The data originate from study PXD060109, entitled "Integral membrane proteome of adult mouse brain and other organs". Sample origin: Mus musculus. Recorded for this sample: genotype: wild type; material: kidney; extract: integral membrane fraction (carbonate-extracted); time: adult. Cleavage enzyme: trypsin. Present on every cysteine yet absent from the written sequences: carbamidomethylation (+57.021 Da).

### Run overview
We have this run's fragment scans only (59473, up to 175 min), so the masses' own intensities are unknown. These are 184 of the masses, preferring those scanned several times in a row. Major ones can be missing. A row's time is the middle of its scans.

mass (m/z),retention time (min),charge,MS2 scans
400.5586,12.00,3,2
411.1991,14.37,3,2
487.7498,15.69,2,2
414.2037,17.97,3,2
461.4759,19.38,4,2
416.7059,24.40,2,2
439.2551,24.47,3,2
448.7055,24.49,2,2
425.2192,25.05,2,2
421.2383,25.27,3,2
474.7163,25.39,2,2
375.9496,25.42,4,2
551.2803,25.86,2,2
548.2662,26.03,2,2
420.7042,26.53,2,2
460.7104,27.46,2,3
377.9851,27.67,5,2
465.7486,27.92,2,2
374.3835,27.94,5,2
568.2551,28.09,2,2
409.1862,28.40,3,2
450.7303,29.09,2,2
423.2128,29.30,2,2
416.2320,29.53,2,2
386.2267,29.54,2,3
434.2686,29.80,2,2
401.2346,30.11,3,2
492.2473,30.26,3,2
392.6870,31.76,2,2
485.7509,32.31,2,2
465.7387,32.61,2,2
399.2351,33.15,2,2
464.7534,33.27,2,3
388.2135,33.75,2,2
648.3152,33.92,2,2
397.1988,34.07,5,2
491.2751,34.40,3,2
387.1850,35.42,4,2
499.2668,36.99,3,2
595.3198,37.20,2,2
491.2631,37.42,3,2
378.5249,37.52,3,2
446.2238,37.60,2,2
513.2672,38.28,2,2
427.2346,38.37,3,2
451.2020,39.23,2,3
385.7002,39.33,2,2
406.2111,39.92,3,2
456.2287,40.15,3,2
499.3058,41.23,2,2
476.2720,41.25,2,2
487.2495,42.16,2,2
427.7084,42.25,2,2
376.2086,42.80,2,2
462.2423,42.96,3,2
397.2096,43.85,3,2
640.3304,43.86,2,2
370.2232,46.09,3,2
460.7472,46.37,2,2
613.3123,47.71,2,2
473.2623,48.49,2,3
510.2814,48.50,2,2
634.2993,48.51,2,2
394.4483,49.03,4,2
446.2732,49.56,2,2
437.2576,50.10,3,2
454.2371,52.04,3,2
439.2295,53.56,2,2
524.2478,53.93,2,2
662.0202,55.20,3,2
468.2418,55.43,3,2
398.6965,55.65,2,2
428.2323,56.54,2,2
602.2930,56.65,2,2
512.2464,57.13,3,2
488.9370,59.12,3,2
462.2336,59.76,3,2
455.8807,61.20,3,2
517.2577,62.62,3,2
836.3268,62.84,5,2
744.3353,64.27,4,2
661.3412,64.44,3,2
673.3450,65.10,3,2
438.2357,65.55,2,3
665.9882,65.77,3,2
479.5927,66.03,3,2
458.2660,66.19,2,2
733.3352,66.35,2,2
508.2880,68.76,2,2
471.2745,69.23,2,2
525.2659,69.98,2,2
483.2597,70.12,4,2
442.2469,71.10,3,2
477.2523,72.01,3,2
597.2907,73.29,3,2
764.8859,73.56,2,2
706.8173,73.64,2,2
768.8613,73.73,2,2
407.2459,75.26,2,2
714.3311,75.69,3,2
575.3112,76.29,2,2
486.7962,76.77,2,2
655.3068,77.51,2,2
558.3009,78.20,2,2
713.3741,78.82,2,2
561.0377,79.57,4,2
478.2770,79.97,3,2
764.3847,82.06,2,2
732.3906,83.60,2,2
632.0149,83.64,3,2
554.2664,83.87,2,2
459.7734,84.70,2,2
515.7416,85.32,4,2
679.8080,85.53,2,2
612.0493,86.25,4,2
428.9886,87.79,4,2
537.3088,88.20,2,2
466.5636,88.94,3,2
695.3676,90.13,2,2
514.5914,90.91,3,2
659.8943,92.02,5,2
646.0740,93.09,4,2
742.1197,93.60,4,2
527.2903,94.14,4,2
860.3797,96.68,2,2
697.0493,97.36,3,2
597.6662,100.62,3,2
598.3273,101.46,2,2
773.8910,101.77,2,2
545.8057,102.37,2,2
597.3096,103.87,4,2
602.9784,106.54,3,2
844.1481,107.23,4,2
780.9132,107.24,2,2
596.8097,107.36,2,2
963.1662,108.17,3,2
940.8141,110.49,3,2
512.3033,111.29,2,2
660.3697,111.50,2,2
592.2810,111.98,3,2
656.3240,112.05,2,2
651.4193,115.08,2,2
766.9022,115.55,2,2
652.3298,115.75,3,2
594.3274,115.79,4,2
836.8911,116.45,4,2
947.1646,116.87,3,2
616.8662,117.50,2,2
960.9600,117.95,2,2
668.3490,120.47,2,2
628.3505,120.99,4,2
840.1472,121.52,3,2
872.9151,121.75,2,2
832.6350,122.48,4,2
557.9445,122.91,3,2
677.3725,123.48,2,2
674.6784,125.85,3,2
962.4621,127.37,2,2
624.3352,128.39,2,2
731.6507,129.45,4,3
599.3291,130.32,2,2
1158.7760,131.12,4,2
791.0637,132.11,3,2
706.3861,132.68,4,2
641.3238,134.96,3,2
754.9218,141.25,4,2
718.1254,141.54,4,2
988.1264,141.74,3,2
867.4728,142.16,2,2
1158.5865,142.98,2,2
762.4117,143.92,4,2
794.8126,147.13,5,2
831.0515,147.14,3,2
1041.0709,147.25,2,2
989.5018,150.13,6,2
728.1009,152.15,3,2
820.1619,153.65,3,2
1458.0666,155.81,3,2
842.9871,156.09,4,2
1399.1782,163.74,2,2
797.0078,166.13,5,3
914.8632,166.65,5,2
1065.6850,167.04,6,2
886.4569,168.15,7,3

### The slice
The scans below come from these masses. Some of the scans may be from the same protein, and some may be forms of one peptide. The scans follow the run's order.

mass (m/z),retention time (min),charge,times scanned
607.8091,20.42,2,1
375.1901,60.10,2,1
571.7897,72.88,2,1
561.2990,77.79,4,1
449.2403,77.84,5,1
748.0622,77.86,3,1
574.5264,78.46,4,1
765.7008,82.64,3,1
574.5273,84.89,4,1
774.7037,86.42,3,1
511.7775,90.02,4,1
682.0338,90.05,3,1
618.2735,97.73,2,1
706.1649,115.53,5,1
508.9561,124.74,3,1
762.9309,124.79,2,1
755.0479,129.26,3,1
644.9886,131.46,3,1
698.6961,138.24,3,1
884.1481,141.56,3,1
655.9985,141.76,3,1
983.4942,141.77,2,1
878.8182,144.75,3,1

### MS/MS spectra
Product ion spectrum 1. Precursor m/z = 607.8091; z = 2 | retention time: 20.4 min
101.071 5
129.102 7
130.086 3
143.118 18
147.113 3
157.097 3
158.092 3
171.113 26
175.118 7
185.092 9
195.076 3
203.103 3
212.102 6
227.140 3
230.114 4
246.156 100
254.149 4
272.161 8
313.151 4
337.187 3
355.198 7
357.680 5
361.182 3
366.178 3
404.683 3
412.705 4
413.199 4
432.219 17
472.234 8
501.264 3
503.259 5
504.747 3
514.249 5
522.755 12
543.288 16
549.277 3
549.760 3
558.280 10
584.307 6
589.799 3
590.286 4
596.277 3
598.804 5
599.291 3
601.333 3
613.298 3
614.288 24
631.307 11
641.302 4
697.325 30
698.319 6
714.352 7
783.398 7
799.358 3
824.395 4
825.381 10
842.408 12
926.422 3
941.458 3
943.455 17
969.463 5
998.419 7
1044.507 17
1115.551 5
Peaks accounted for: none
Proposed sequence: unknown

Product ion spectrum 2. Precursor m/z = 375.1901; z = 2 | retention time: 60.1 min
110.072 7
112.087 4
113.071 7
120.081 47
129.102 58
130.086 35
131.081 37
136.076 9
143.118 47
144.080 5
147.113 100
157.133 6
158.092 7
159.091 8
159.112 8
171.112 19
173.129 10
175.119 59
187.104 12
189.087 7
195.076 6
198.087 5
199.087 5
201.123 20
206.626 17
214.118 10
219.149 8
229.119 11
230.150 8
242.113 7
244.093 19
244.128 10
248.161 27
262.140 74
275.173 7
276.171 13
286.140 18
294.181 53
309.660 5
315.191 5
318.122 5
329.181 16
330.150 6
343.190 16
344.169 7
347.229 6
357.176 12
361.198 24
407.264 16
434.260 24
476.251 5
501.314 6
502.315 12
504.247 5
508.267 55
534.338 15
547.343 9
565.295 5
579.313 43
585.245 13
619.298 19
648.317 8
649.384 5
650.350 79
Peaks accounted for: none
Proposed sequence: none found

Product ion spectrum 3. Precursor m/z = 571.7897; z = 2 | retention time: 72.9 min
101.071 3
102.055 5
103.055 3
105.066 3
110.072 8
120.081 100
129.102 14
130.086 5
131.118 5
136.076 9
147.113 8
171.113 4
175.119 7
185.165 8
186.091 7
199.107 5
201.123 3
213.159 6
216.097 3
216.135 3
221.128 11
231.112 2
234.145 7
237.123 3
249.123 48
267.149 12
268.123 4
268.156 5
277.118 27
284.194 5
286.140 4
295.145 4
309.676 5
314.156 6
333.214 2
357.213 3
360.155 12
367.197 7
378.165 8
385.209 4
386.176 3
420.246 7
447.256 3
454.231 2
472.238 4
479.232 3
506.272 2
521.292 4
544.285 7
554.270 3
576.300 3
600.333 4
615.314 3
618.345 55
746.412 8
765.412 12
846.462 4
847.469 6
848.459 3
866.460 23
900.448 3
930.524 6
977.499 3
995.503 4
Peaks accounted for:
147.113: y1
234.145: y2
333.214: y3
420.246: y4
521.292: y5
618.345: y6
309.676: y6^2
765.412: y7
866.460: y8
995.503: y9
277.118: b2
378.165: b3
129.102: y1-H2O
130.086: y1-NH3
216.135: y2-H2O
600.333: y6-H2O
977.499: y9-H2O
360.155: b3-H2O
249.123: a2
171.113: int PT-CO
199.107: int PT
286.140: int PTS
385.209: int PTSV
472.238: int PTSVS
102.055: immonium E
120.081: immonium F
Proposed sequence: FETFPTSVSK
Reliability: 99%
Source protein: UDP-glucuronosyltransferase 2B17 (Ugt2b17, P17717)

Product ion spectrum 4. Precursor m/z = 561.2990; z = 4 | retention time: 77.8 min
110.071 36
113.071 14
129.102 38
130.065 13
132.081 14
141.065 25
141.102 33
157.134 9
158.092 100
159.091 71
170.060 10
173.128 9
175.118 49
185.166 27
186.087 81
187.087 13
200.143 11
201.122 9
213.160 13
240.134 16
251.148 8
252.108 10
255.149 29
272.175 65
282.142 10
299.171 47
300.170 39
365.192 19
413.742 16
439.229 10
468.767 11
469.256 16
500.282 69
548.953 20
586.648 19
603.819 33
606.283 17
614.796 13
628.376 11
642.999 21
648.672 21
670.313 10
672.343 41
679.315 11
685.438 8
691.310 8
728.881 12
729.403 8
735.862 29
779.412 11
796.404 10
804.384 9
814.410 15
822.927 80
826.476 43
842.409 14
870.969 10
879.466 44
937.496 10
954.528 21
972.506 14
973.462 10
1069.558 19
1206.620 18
Peaks accounted for:
175.118: y1
500.282: y4
628.376: y5
826.476: y7
413.742: y7^2
954.528: y8
1069.558: y9
1206.620: y10
603.819: y10^2
672.343: y11^2
728.881: y12^2
779.412: y13^2
822.927: y14^2
548.953: y14^3
879.466: y15^2
586.648: y15^3
972.506: y16^2
648.672: y16^3
186.087: b2
299.171: b3
468.767: y8-H2O^2
469.256: y8-NH3^2
814.410: y14-NH3^2
282.142: b3-NH3
158.092: a2
173.128: int LS-CO
201.122: int LS
251.148: int IH
272.175: int IW-CO
300.170: int IW
439.229: int STIH
110.071: immonium H
159.091: immonium W
Proposed sequence: NAIWLSTIHHDQPTKPLDR
Reliability: 99%
Source protein: a variant or close relative of UDP-glucuronosyltransferase 2B17 (Ugt2b17, P17717)

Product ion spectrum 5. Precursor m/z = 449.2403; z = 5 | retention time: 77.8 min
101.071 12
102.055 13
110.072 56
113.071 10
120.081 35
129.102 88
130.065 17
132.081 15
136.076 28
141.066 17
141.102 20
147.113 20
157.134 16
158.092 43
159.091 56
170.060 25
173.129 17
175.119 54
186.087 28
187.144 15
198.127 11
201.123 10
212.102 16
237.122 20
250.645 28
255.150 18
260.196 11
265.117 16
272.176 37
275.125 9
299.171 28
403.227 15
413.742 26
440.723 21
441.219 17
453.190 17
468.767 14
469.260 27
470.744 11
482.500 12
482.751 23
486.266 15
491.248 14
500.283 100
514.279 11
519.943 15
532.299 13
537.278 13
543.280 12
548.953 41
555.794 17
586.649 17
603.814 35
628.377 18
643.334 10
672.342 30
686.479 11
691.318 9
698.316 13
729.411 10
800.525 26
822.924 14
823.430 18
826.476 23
Same neutral mass as scan 4, at another charge and at about the same time. Recurring here: that scan's y5, y7, y7^2, y10^2, y11^2, y14^2, y14^3 and y15^3.
Peaks accounted for:
175.119: y1
403.227: y3
500.283: y4
250.645: y4^2
628.377: y5
826.476: y7
413.742: y7^2
603.814: y10^2
672.342: y11^2
519.943: y13^3
822.924: y14^2
548.953: y14^3
586.649: y15^3
186.087: b2
299.171: b3
468.767: y8-H2O^2
469.260: y8-NH3^2
158.092: a2
173.129: int LS-CO
201.123: int LS
275.125: int HH
101.071: immonium Q
110.072: immonium H
159.091: immonium W
823.430: y14^2 M+1
Proposed sequence: NAIWLSTIHHDQPTKPLDR
Reliability: 99%
Source protein: a variant or close relative of UDP-glucuronosyltransferase 2B17 (Ugt2b17, P17717)

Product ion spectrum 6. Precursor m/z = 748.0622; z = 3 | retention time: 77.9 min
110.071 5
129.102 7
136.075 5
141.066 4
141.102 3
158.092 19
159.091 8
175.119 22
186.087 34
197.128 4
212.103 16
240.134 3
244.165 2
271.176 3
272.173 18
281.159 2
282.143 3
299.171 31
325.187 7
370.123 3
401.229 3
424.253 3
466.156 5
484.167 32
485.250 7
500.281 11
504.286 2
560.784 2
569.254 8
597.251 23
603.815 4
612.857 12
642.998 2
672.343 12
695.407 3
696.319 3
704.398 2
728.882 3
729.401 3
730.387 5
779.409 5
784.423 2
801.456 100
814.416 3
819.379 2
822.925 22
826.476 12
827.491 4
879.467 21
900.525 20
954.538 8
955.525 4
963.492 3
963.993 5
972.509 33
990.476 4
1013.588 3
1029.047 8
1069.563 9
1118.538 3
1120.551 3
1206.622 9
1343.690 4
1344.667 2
The same neutral mass as scan 5, at another charge and at about the same time. The peaks in common include scan 5's b2, b3, y1, y4, y7, y10^2, y11^2 and y14^2.
Peaks accounted for:
175.119: y1
500.281: y4
826.476: y7
954.538: y8
1069.563: y9
1206.622: y10
603.815: y10^2
1343.690: y11
672.343: y11^2
728.882: y12^2
779.409: y13^2
822.925: y14^2
879.467: y15^2
972.509: y16^2
1029.047: y17^2
186.087: b2
299.171: b3
485.250: b4
814.416: y14-NH3^2
963.993: y16-NH3^2
281.159: b3-H2O
282.143: b3-NH3
158.092: a2
271.176: a3
424.253: int PTKP
110.071: immonium H
159.091: immonium W
Proposed sequence: NAIWLSTIHHDQPTKPLDR
Reliability: 99%
Source protein: a variant or close relative of UDP-glucuronosyltransferase 2B17 (Ugt2b17, P17717)

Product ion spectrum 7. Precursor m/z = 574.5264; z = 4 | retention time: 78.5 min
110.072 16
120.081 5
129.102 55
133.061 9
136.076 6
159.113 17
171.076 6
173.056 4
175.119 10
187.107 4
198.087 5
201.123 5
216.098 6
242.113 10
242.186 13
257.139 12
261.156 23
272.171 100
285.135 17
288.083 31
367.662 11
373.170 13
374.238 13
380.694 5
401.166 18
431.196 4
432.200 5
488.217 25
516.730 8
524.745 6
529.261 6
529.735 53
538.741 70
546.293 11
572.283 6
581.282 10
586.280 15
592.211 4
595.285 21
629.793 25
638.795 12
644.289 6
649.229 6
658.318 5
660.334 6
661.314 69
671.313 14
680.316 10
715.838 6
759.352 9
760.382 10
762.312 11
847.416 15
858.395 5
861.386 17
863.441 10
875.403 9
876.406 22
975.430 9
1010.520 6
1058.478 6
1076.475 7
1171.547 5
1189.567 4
Peaks accounted for:
133.061: y1
261.156: y2
374.238: y3
546.293: y5
661.314: y6
760.382: y7
380.694: y7^2
847.416: y8
592.211: b5
649.229: b6
762.312: b7
861.386: b8
431.196: b8^2
975.430: b9
488.217: b9^2
1076.475: b10
538.741: b10^2
1189.567: b11
595.285: b11^2
638.795: b12^2
875.403: b17^2
529.261: y5-NH3
644.289: y6-NH3
529.735: b10-H2O^2
1171.547: b11-H2O
586.280: b11-H2O^2
629.793: b12-H2O^2
680.316: b13-H2O^2
715.838: b14-H2O^2
759.352: b15-H2O^2
159.113: int SV-CO
173.056: int N(+0.98)G
187.107: int SV
198.087: int NT-H2O
201.123: int LS
216.098: int NT
242.186: int LK
288.083: int N(+0.98)GD
373.170: int ASVN(+0.98)
401.166: int N(+0.98)GDL
110.072: immonium H
Proposed sequence: SDDHHGLVNTLSTASVN(+0.98)GDLKN
Reliability: 99%
Source protein: Sodium-dependent neutral amino acid transporter B(0)AT1 (Slc6a19, Q9D687)

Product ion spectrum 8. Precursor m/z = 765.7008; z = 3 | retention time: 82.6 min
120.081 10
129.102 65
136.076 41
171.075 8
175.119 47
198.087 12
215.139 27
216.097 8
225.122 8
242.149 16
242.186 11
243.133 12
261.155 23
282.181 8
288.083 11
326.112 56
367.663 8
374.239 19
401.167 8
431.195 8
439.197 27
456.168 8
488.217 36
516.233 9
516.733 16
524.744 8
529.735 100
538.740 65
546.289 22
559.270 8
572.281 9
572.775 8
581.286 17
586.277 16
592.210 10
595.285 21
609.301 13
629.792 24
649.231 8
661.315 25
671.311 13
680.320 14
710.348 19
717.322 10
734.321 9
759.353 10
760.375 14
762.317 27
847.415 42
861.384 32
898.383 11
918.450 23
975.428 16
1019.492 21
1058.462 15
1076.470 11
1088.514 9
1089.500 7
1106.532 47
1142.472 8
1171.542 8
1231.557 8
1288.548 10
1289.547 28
Same neutral mass as scan 7, in a different charge state, but 4 min later. Recurring here: that scan's b10, b10^2, b11^2, y2, y3, y5, y6 and y8.
Peaks accounted for:
261.155: y2
374.239: y3
546.289: y5
661.315: y6
847.415: y8
918.450: y9
1019.492: y10
1106.532: y11
592.210: b5
649.231: b6
762.317: b7
861.384: b8
431.195: b8^2
975.428: b9
488.217: b9^2
1076.470: b10
538.740: b10^2
595.285: b11^2
1088.514: y11-H2O
1089.500: y11-NH3
1058.462: b10-H2O
529.735: b10-H2O^2
1171.542: b11-H2O
586.277: b11-H2O^2
629.792: b12-H2O^2
680.320: b13-H2O^2
759.353: b15-H2O^2
734.321: a7
198.087: int NT-H2O
215.139: int TL
216.097: int NT
242.186: int LK
288.083: int N(+0.98)GD
401.167: int N(+0.98)GDL
Proposed sequence: SDDHHGLVNTLSTASVN(+0.98)GDLKN
Reliability: 99%
Source protein: Sodium-dependent neutral amino acid transporter B(0)AT1 (Slc6a19, Q9D687)

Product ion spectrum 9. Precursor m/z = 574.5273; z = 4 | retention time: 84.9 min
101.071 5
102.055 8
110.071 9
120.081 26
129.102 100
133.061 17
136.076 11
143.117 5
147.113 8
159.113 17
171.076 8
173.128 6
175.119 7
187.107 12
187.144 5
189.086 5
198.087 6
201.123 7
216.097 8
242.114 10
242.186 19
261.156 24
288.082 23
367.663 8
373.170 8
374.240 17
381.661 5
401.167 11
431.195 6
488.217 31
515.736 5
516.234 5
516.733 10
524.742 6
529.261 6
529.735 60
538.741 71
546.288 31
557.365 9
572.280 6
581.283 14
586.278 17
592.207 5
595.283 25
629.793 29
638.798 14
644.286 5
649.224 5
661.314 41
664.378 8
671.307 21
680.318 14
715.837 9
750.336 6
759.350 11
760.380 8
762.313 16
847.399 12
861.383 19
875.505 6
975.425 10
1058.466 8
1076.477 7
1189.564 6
Same neutral mass as scan 8, in a different charge state, but 2 min later. Recurring here: scan 8's b9^2, b10, b10^2, b11^2, y2, y3, y5 and y6.
Peaks accounted for:
133.061: y1
261.156: y2
374.240: y3
546.288: y5
661.314: y6
760.380: y7
592.207: b5
762.313: b7
381.661: b7^2
861.383: b8
431.195: b8^2
975.425: b9
488.217: b9^2
1076.477: b10
538.741: b10^2
1189.564: b11
595.283: b11^2
638.798: b12^2
529.261: y5-NH3
644.286: y6-NH3
1058.466: b10-H2O
529.735: b10-H2O^2
586.278: b11-H2O^2
629.793: b12-H2O^2
680.318: b13-H2O^2
715.837: b14-H2O^2
759.350: b15-H2O^2
159.113: int SV-CO
171.076: int ST-H2O
173.128: int LS-CO
187.107: int SV
189.086: int ST
198.087: int NT-H2O
201.123: int LS
216.097: int NT
242.186: int LK
288.082: int N(+0.98)GD
373.170: int ASVN(+0.98)
401.167: int N(+0.98)GDL
110.071: immonium H
Proposed sequence: SDDHHGLVNTLSTASVN(+0.98)GDLKN
Reliability: 99%
Source protein: Sodium-dependent neutral amino acid transporter B(0)AT1 (Slc6a19, Q9D687)

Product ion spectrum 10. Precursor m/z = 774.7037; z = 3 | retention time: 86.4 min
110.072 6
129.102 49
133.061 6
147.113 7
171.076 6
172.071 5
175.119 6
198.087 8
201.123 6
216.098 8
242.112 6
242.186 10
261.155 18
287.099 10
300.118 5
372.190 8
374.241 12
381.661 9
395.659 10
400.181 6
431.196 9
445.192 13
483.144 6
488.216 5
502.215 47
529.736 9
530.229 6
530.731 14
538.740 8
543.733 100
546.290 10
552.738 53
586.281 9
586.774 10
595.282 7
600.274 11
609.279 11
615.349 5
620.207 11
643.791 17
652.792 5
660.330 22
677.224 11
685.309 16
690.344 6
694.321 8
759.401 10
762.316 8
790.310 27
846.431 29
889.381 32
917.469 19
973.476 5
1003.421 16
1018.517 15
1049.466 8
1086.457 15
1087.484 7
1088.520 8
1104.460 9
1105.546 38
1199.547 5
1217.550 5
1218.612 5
Compared with scan 8, this peptide measures about 27.01 Da heavier. Recurring here: scan 8's y2, y3 and y5.
Peaks accounted for:
133.061: y1
261.155: y2
374.241: y3
546.290: y5
660.330: y6
759.401: y7
846.431: y8
917.469: y9
1018.517: y10
1105.546: y11
483.144: b4
620.207: b5
677.224: b6
790.310: b7
395.659: b7^2
889.381: b8
445.192: b8^2
1003.421: b9
502.215: b9^2
1104.460: b10
552.738: b10^2
1217.550: b11
609.279: b11^2
652.792: b12^2
1088.520: y11-NH3
1086.457: b10-H2O
543.733: b10-H2O^2
1199.547: b11-H2O
600.274: b11-H2O^2
643.791: b12-H2O^2
694.321: b13-H2O^2
762.316: a7
172.071: int NG
198.087: int NT-H2O
201.123: int LS
216.098: int NT
242.186: int LK
287.099: int NGD
372.190: int ASVN
400.181: int NGDL
110.072: immonium H
Proposed sequence: (+27.99)-SDDHHGLVNTLSTASVNGDLKN
Reliability: 65%
Runners-up: S(+27.99)DDHHGLVNTLSTASVNGDLKN (confidence 10%)
Too few site-determining ions to place the modification firmly.
Source protein: Sodium-dependent neutral amino acid transporter B(0)AT1 (Slc6a19, Q9D687), if the peptide is right

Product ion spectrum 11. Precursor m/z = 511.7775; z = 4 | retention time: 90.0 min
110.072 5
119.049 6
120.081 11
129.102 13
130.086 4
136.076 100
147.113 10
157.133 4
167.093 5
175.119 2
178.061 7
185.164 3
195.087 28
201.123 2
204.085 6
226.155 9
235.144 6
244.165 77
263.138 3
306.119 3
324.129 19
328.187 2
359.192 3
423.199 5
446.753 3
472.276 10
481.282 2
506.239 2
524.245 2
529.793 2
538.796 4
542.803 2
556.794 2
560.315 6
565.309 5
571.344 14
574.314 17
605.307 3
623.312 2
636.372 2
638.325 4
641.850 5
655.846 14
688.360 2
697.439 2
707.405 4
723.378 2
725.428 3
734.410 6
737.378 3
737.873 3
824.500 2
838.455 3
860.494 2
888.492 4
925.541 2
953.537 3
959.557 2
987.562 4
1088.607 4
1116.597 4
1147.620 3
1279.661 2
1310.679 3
Peaks accounted for:
147.113: y1
244.165: y2
359.192: y3
472.276: y4
571.344: y5
734.410: y6
195.087: b2
324.129: b3
423.199: b4
524.245: b5
623.312: b6
446.753: b8^2
538.796: b10^2
1147.620: b11
574.314: b11^2
1310.679: b12
655.846: b12^2
737.378: b13^2
129.102: y1-H2O
130.086: y1-NH3
226.155: y2-H2O
306.119: b3-H2O
506.239: b5-H2O
605.307: b6-H2O
529.793: b10-H2O^2
565.309: b11-H2O^2
167.093: a2
201.123: int VT
235.144: int YV-CO
263.138: int YV
328.187: int VLD
110.072: immonium H
136.076: immonium Y
Proposed sequence: GHEVTVLRPSAYYVLDPK
Reliability: 99%
Source protein: UDP-glucuronosyltransferase 2B17 (Ugt2b17, P17717)

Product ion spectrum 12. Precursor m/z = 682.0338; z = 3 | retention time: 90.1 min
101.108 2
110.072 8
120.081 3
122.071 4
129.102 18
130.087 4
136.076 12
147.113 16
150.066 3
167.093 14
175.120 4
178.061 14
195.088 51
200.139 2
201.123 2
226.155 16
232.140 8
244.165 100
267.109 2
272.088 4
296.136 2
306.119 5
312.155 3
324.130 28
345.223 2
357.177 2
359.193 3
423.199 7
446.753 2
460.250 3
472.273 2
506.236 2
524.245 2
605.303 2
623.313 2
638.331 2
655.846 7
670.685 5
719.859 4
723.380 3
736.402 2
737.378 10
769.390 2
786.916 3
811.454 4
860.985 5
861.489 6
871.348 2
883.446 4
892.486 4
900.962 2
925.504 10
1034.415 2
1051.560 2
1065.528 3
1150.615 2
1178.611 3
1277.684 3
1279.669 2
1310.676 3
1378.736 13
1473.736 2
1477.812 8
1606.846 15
The same neutral mass as scan 11, in a different charge state and at about the same time. The peaks in common include scan 11's b8^2, b12, b12^2, b13^2, y1, y2, y3 and y4.
Peaks accounted for:
147.113: y1
244.165: y2
359.193: y3
472.273: y4
811.454: y14^2
860.985: y15^2
925.504: y16^2
195.088: b2
324.130: b3
423.199: b4
524.245: b5
623.313: b6
736.402: b7
446.753: b8^2
1310.676: b12
655.846: b12^2
1473.736: b13
737.378: b13^2
786.916: b14^2
900.962: b16^2
129.102: y1-H2O
130.087: y1-NH3
226.155: y2-H2O
306.119: b3-H2O
506.236: b5-H2O
605.303: b6-H2O
167.093: a2
296.136: a3
201.123: int VT
267.109: int HE
101.108: immonium K
110.072: immonium H
136.076: immonium Y
861.489: y15^2 M+1
Proposed sequence: GHEVTVLRPSAYYVLDPK
Reliability: 99%
Source protein: UDP-glucuronosyltransferase 2B17 (Ugt2b17, P17717)

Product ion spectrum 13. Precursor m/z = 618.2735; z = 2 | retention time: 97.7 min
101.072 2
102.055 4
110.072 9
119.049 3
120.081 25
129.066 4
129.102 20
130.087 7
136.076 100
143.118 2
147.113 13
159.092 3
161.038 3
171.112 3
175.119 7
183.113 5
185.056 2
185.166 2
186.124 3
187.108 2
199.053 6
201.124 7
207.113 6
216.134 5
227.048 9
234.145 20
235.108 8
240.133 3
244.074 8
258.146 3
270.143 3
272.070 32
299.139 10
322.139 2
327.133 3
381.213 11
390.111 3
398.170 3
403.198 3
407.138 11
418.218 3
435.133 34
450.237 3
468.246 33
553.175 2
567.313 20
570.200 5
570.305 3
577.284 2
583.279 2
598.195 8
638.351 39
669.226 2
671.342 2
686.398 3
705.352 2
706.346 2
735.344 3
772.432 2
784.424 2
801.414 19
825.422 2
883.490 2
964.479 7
Peaks accounted for: none
Proposed sequence: no peptide assigned

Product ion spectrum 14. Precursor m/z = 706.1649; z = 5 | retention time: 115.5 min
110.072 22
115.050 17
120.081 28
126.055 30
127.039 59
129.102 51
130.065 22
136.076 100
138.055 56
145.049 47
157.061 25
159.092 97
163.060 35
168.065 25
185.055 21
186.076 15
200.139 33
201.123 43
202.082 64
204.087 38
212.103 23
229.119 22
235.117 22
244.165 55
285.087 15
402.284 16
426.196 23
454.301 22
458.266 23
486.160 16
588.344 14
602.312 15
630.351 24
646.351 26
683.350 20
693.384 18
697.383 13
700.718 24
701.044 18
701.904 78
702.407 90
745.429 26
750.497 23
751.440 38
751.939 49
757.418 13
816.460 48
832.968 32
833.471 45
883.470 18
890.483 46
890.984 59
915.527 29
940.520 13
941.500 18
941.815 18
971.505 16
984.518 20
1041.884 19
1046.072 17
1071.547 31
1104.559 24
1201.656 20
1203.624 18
Peaks accounted for:
244.165: y2
454.301: y4
750.497: y7
588.344: y10^2
701.904: y13^2
751.440: y14^2
832.968: y15^2
890.483: y16^2
697.383: y19^3
202.082: b2
129.102: y1-H2O
693.384: y13-NH3^2
185.055: b2-NH3
486.160: b4-NH3
426.196: int HCK
110.072: immonium H
120.081: immonium F
136.076: immonium Y
159.092: immonium W
702.407: y13^2 M+1
751.939: y14^2 M+1
833.471: y15^2 M+1
890.984: y16^2 M+1
Proposed sequence: SNWDLEFPHPTLPNVDYVGGLHCKPAKPLPK
Reliability: 90%
Source protein: UDP-glucuronosyltransferase 2B17 (Ugt2b17, P17717)
Probably co-isolated: ESQFLKEELVVAVEDVRK, 3+, precursor 706.72. Ions: y3 402.284, y5 646.351, y7 816.460, y8 915.527, b9 1104.559, b10 1203.624

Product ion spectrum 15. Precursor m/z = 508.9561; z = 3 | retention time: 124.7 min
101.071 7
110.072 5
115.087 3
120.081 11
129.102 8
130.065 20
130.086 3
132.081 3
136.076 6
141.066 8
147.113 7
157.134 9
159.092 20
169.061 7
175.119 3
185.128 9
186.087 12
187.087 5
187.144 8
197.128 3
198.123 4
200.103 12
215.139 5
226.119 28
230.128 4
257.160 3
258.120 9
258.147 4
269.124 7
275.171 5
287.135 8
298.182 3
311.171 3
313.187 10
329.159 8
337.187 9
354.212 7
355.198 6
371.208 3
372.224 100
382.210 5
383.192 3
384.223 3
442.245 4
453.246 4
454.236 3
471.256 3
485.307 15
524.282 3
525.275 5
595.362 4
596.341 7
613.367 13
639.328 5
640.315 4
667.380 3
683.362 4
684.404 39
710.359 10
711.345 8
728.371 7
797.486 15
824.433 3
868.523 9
Peaks accounted for:
147.113: y1
275.171: y2
372.224: y3
485.307: y4
613.367: y5
684.404: y6
797.486: y7
868.523: y8
186.087: b2
287.135: b3
471.256: b5
728.371: b7
129.102: y1-H2O
130.086: y1-NH3
257.160: y2-H2O
258.147: y2-NH3
354.212: y3-H2O
355.198: y3-NH3
596.341: y5-NH3
667.380: y6-NH3
169.061: b2-NH3
269.124: b3-H2O
382.210: b4-H2O
383.192: b4-NH3
453.246: b5-H2O
639.328: b6-H2O
640.315: b6-NH3
710.359: b7-H2O
711.345: b7-NH3
824.433: b8-NH3
157.134: int IA-CO
185.128: int IA
187.144: int TI-CO
197.128: int TI-H2O
198.123: int PQ-CO
200.103: int AQ
215.139: int TI
226.119: int PQ
313.187: int LAQ
329.159: int AWA
371.208: int IAW
384.223: int ALAQ
442.245: int IAWA
101.071: immonium Q
159.092: immonium W
Proposed sequence: ANTIAWALAQIPQK
Reliability: 99%
Source protein: a variant or close relative of UDP-glucuronosyltransferase 2B17 (Ugt2b17, P17717)

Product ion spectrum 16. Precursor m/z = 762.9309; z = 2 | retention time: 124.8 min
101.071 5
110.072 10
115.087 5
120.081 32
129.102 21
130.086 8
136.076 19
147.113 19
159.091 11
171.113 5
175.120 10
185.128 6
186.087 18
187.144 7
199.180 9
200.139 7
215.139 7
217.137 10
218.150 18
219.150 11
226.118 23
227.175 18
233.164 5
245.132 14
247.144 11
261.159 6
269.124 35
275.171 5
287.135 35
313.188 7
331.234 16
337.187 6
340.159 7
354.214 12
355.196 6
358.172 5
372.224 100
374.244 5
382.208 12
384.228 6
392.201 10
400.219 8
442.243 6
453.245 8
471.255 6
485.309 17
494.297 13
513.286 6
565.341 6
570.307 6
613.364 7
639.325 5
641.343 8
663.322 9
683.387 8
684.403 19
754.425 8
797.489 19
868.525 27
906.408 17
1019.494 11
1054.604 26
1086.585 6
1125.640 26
Same neutral mass as scan 15, at another charge and at about the same time. The peaks in common include that scan's y1, y2, y3, y4, y5, y6, y7 and y8.
Peaks accounted for:
147.113: y1
275.171: y2
372.224: y3
485.309: y4
613.364: y5
684.403: y6
797.489: y7
868.525: y8
1054.604: y9
1125.640: y10
186.087: b2
287.135: b3
400.219: b4
471.255: b5
129.102: y1-H2O
130.086: y1-NH3
354.214: y3-H2O
355.196: y3-NH3
269.124: b3-H2O
382.208: b4-H2O
453.245: b5-H2O
639.325: b6-H2O
185.128: int IA
187.144: int TI-CO
215.139: int TI
226.118: int PQ
313.188: int LAQ
442.243: int IAWA
101.071: immonium Q
159.091: immonium W
Proposed sequence: ANTIAWALAQIPQK
Reliability: 99%
Source protein: a variant or close relative of UDP-glucuronosyltransferase 2B17 (Ugt2b17, P17717)

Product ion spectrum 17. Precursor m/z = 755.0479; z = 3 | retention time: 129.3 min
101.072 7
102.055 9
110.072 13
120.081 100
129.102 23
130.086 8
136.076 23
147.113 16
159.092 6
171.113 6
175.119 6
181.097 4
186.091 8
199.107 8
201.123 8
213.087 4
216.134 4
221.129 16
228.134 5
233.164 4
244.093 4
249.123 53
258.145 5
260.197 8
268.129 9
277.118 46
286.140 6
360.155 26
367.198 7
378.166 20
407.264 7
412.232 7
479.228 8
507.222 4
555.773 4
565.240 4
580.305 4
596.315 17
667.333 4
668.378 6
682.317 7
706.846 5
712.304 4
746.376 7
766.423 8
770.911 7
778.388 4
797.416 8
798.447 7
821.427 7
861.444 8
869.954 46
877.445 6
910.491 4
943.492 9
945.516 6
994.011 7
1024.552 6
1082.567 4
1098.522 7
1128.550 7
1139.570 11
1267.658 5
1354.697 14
Compared with scan 3, this peptide measures about 1120.56 Da heavier. The peaks in common include scan 3's b2, b3 and y1. Moved by the same mass, divided by the ion's charge: scan 3's y2 to 1354.697 (y11 here), y6^2 to 869.954 (y15^2 here).
Peaks accounted for:
147.113: y1
260.197: y2
407.264: y3
668.378: y5
797.416: y6
910.491: y7
1024.552: y8
1139.570: y9
1267.658: y10
1354.697: y11
770.911: y13^2
821.427: y14^2
869.954: y15^2
943.492: y16^2
994.011: y17^2
277.118: b2
378.166: b3
129.102: y1-H2O
130.086: y1-NH3
861.444: y15-NH3^2
360.155: b3-H2O
507.222: b4-H2O
249.123: a2
171.113: int PT-CO
181.097: int PT-H2O
199.107: int PT
216.134: int SK
228.134: int NL
244.093: int EN
268.129: int PTS-H2O
286.140: int PTS
102.055: immonium E
120.081: immonium F
Proposed sequence: FETFPTSVSKDNLENFFIK
Reliability: 99%
Source protein: UDP-glucuronosyltransferase 2B17 (Ugt2b17, P17717)

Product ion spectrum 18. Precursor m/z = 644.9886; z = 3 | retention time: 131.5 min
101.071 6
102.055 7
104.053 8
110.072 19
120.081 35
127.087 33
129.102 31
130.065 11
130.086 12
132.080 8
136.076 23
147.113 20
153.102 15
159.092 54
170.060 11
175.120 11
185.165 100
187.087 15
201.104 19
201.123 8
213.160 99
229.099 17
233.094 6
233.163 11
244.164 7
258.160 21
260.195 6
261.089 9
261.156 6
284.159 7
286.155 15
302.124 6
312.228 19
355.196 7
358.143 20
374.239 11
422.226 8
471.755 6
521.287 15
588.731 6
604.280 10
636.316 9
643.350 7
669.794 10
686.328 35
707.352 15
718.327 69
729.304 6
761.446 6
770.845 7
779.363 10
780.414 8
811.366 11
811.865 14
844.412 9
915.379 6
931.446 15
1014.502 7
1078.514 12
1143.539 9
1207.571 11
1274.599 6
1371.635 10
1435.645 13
Peaks accounted for:
147.113: y1
260.195: y2
374.239: y3
707.352: y5
844.412: y6
931.446: y7
1078.514: y8
604.280: y9^2
1435.645: y11
718.327: y11^2
811.366: y12^2
213.160: b2
312.228: b3
129.102: y1-H2O
130.086: y1-NH3
780.414: y6-CH4SO
1274.599: y10-CH4SO
686.328: y11-CH4SO^2
779.363: y12-CH4SO^2
185.165: a2
201.104: int PM-CO
229.099: int PM
233.094: int ME-CO
258.160: int VW-CO
261.089: int ME
286.155: int VW
358.143: int PME
729.304: int PMEFSH
102.055: immonium E
104.053: immonium M
110.072: immonium H
120.081: immonium F
159.092: immonium W
811.865: y12^2 M+1
Proposed sequence: VLVWPMEFSHWM(+15.99)NIK
Reliability: 99%
Source protein: UDP-glucuronosyltransferase 2B17 (Ugt2b17, P17717)

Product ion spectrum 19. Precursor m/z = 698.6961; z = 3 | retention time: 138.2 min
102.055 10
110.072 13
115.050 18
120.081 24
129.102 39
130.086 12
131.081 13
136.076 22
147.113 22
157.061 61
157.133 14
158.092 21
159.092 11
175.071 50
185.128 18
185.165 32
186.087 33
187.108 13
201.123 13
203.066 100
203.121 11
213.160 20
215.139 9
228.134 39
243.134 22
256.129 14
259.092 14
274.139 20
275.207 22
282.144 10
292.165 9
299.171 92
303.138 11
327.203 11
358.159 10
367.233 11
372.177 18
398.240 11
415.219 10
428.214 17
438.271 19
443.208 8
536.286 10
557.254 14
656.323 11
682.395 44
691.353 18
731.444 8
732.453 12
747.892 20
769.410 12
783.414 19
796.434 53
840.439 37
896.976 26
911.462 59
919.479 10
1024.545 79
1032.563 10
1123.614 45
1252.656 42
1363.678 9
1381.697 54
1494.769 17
Peaks accounted for:
147.113: y1
275.207: y2
438.271: y3
682.395: y5
796.434: y6
911.462: y7
1024.545: y8
1123.614: y9
1252.656: y10
1381.697: y11
691.353: y11^2
1494.769: y12
747.892: y12^2
783.414: y13^2
840.439: y14^2
896.976: y15^2
203.066: b2
415.219: b4
129.102: y1-H2O
130.086: y1-NH3
1363.678: y11-H2O
175.071: a2
274.139: a3
157.133: int AL-CO
158.092: int NA-CO
185.128: int AL
185.165: int VL-CO
186.087: int NA
213.160: int VL
215.139: int LE-CO
228.134: int LN
243.134: int LE
259.092: int EE
292.165: int YK
299.171: int LNA
327.203: int VLN
358.159: int EEV
372.177: int LEE
398.240: int VLNA
428.214: int NALE
536.286: int PFYK
102.055: immonium E
120.081: immonium F
136.076: immonium Y
Proposed sequence: SDVLNALEEVIDNPFYKK
Reliability: 99%
Source protein: a variant or close relative of UDP-glucuronosyltransferase 2B17 (Ugt2b17, P17717)

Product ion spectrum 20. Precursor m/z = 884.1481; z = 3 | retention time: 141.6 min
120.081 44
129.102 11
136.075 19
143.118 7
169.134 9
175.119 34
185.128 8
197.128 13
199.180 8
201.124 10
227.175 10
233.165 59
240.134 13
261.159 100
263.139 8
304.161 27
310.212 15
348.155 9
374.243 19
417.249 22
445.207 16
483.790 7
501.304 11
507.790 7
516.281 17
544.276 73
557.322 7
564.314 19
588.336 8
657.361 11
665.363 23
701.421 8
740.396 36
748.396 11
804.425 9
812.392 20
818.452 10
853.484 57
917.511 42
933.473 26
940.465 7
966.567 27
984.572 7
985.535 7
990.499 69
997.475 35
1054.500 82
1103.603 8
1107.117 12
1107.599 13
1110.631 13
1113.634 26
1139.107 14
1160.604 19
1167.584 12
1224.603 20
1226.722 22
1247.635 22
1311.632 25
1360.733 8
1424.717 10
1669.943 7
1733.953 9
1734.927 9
Peaks accounted for:
175.119: y1
304.161: y2
417.249: y3
564.314: y4
665.363: y5
812.392: y6
940.465: y7
997.475: y8
1054.500: y9
1167.584: y10
1224.603: y11
1311.632: y12
1424.717: y13
1139.107: y21^2
261.159: b2
374.243: b3
818.452: b7
917.511: b8
1113.634: b10
1226.722: b11
748.396: y6-CH4SO
933.473: y8-CH4SO
990.499: y9-CH4SO
1160.604: y11-CH4SO
1247.635: y12-CH4SO
233.165: a2
169.134: int VP-CO
197.128: int VP
199.180: int LL-CO
201.124: int LS
227.175: int LL
263.139: int YV
310.212: int PVI
348.155: int PSY
445.207: int PPSY
544.276: int PPSYV
120.081: immonium F
136.075: immonium Y
Proposed sequence: FLLPPSYVPVILSGLGGQM(+15.99)TFIER
Reliability: 99%
Source protein: UDP-glucuronosyltransferase 2B17 (Ugt2b17, P17717)

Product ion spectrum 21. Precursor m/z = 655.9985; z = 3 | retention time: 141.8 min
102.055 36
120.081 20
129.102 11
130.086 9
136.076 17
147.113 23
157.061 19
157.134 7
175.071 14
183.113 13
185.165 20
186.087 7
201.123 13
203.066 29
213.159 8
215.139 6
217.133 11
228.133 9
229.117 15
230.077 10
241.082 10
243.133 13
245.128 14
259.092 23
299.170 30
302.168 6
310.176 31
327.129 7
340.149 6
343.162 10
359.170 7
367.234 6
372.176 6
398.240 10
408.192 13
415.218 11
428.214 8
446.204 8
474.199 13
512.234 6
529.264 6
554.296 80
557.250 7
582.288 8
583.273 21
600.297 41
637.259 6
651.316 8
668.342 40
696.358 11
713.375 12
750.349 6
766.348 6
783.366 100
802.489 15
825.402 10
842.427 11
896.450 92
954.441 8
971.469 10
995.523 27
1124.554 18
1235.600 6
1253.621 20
Against scan 19, the neutral mass is about 128.09 Da lighter. Recurring here: scan 19's b2, b4 and y1. Moved by the same mass: scan 19's y3 to 310.176 (y2 here), y5 to 554.296 (y4 here), y6 to 668.342 (y5 here), y7 to 783.366 (y6 here), y8 to 896.450 (y7 here).
Peaks accounted for:
147.113: y1
310.176: y2
554.296: y4
668.342: y5
783.366: y6
896.450: y7
995.523: y8
1124.554: y9
203.066: b2
415.218: b4
529.264: b5
600.297: b6
713.375: b7
842.427: b8
971.469: b9
129.102: y1-H2O
130.086: y1-NH3
651.316: y5-NH3
766.348: y6-NH3
1235.600: y10-H2O
512.234: b5-NH3
582.288: b6-H2O
583.273: b6-NH3
696.358: b7-NH3
825.402: b8-NH3
954.441: b9-NH3
175.071: a2
185.165: int VL-CO
186.087: int NA
201.123: int EV-CO
213.159: int VL
215.139: int LE-CO
217.133: int PF-CO
228.133: int LN
229.117: int EV
230.077: int DN
241.082: int EE-H2O
243.133: int LE
245.128: int PF
259.092: int EE
299.170: int LNA
327.129: int DNP
343.162: int IDN
359.170: int NPF
372.176: int LEE
398.240: int VLNA
408.192: int PFY
428.214: int NALE
474.199: int DNPF
102.055: immonium E
120.081: immonium F
136.076: immonium Y
Proposed sequence: SDVLNALEEVIDNPFYK
Reliability: 99%
Source protein: a variant or close relative of UDP-glucuronosyltransferase 2B17 (Ugt2b17, P17717)

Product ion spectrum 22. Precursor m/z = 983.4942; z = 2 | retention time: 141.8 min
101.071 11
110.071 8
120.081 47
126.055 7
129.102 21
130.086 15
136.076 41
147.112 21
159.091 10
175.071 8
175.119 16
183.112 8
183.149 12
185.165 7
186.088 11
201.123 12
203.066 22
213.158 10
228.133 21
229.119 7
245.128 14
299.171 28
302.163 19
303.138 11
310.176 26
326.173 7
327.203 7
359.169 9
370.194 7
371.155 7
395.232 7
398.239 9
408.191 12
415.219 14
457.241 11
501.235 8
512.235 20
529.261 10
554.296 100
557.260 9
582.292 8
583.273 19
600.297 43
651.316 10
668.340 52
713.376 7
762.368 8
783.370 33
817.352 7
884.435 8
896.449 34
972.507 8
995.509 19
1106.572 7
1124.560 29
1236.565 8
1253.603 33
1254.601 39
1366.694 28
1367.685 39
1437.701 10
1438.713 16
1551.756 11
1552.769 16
Same neutral mass as scan 21, in a different charge state and at about the same time. Recurring here: scan 21's y1, y2, y4, y5, y6, y7, y8 and y9.
Peaks accounted for:
147.112: y1
310.176: y2
457.241: y3
554.296: y4
668.340: y5
783.370: y6
896.449: y7
995.509: y8
1124.560: y9
1253.603: y10
1366.694: y11
1551.756: y13
203.066: b2
415.219: b4
529.261: b5
600.297: b6
713.376: b7
129.102: y1-H2O
130.086: y1-NH3
651.316: y5-NH3
1236.565: y10-NH3
512.235: b5-NH3
582.292: b6-H2O
583.273: b6-NH3
175.071: a2
185.165: int VL-CO
186.088: int NA
201.123: int EV-CO
213.158: int VL
228.133: int LN
229.119: int EV
245.128: int PF
299.171: int LNA
327.203: int VLN
359.169: int NPF
398.239: int VLNA
408.191: int PFY
120.081: immonium F
136.076: immonium Y
1254.601: y10 M+1
1552.769: y13 M+1
Proposed sequence: SDVLNALEEVIDNPFYK
Reliability: 99%
Source protein: a variant or close relative of UDP-glucuronosyltransferase 2B17 (Ugt2b17, P17717)

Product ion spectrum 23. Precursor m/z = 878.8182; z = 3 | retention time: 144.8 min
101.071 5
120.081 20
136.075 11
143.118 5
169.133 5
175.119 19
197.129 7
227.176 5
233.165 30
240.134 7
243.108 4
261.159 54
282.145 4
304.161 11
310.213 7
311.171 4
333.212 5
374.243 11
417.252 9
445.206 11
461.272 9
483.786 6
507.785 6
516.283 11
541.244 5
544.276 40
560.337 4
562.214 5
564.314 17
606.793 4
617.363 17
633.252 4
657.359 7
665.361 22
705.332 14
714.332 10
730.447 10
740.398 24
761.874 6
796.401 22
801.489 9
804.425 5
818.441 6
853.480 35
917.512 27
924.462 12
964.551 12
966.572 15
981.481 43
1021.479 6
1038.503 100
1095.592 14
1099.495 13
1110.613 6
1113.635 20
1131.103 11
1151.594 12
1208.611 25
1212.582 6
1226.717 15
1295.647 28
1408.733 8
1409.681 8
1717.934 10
Against scan 20, the neutral mass is about 15.99 Da lighter. The peaks in common include scan 20's b7, b8, b10, b11, y1, y2, y4 and y5. Moved by the same mass: that scan's y6 to 796.401, y7 to 924.462, y8 to 981.481, y9 to 1038.503, y10 to 1151.594.
Peaks accounted for:
175.119: y1
304.161: y2
564.314: y4
665.361: y5
796.401: y6
924.462: y7
981.481: y8
1038.503: y9
1151.594: y10
1208.611: y11
1295.647: y12
1408.733: y13
1717.934: y16
1131.103: y21^2
261.159: b2
374.243: b3
818.441: b7
917.512: b8
1113.635: b10
1226.717: b11
1021.479: y9-NH3
233.165: a2
169.133: int VP-CO
197.129: int VP
227.176: int LL
243.108: int GGQ
282.145: int PPS
310.213: int PVI
445.206: int PPSY
544.276: int PPSYV
101.071: immonium Q
120.081: immonium F
136.075: immonium Y
Proposed sequence: FLLPPSYVPVILSGLGGQMTFIER
Reliability: 99%
Source protein: UDP-glucuronosyltransferase 2B17 (Ugt2b17, P17717)
Probably co-isolated: LPSFSSSYTELQSIMYALGVGASVK, 3+, precursor 879.12. Ions: y3 333.212, y5 461.272, y6 560.337, y7 617.363, y8 730.447, y10 964.551, y11 1095.592, b10 1099.495, b11 1212.582

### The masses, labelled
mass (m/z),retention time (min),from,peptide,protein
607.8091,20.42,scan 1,unknown,-
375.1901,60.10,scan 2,unknown,-
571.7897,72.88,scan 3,FETFPTSVSK,Ugt2b17
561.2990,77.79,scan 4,NAIWLSTIHHDQPTKPLDR,a variant or close relative of Ugt2b17
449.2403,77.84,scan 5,NAIWLSTIHHDQPTKPLDR,a variant or close relative of Ugt2b17
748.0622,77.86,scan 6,NAIWLSTIHHDQPTKPLDR,a variant or close relative of Ugt2b17
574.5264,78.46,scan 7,SDDHHGLVNTLSTASVN(+0.98)GDLKN,Slc6a19
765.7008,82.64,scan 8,SDDHHGLVNTLSTASVN(+0.98)GDLKN,Slc6a19
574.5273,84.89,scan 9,SDDHHGLVNTLSTASVN(+0.98)GDLKN,Slc6a19
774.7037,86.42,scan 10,(+27.99)-SDDHHGLVNTLSTASVNGDLKN (uncertain),"Slc6a19, if the peptide is right"
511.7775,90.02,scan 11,GHEVTVLRPSAYYVLDPK,Ugt2b17
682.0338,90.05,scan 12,GHEVTVLRPSAYYVLDPK,Ugt2b17
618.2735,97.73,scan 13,unknown,-
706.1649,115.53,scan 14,SNWDLEFPHPTLPNVDYVGGLHCKPAKPLPK,Ugt2b17
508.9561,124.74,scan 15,ANTIAWALAQIPQK,a variant or close relative of Ugt2b17
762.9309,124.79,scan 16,ANTIAWALAQIPQK,a variant or close relative of Ugt2b17
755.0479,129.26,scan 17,FETFPTSVSKDNLENFFIK,Ugt2b17
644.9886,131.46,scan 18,VLVWPMEFSHWM(+15.99)NIK,Ugt2b17
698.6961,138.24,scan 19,SDVLNALEEVIDNPFYKK,a variant or close relative of Ugt2b17
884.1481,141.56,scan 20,FLLPPSYVPVILSGLGGQM(+15.99)TFIER,Ugt2b17
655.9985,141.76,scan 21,SDVLNALEEVIDNPFYK,a variant or close relative of Ugt2b17
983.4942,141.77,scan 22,SDVLNALEEVIDNPFYK,a variant or close relative of Ugt2b17
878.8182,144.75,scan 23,FLLPPSYVPVILSGLGGQMTFIER,Ugt2b17

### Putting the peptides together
- Scans 3, 4, 5, 6, 11, 12, 14, 15, 16, 17, 18, 19, 20, 21, 22 and 23: 10 peptides of UDP-glucuronosyltransferase 2B17 (Ugt2b17, P17717) or of its close relatives.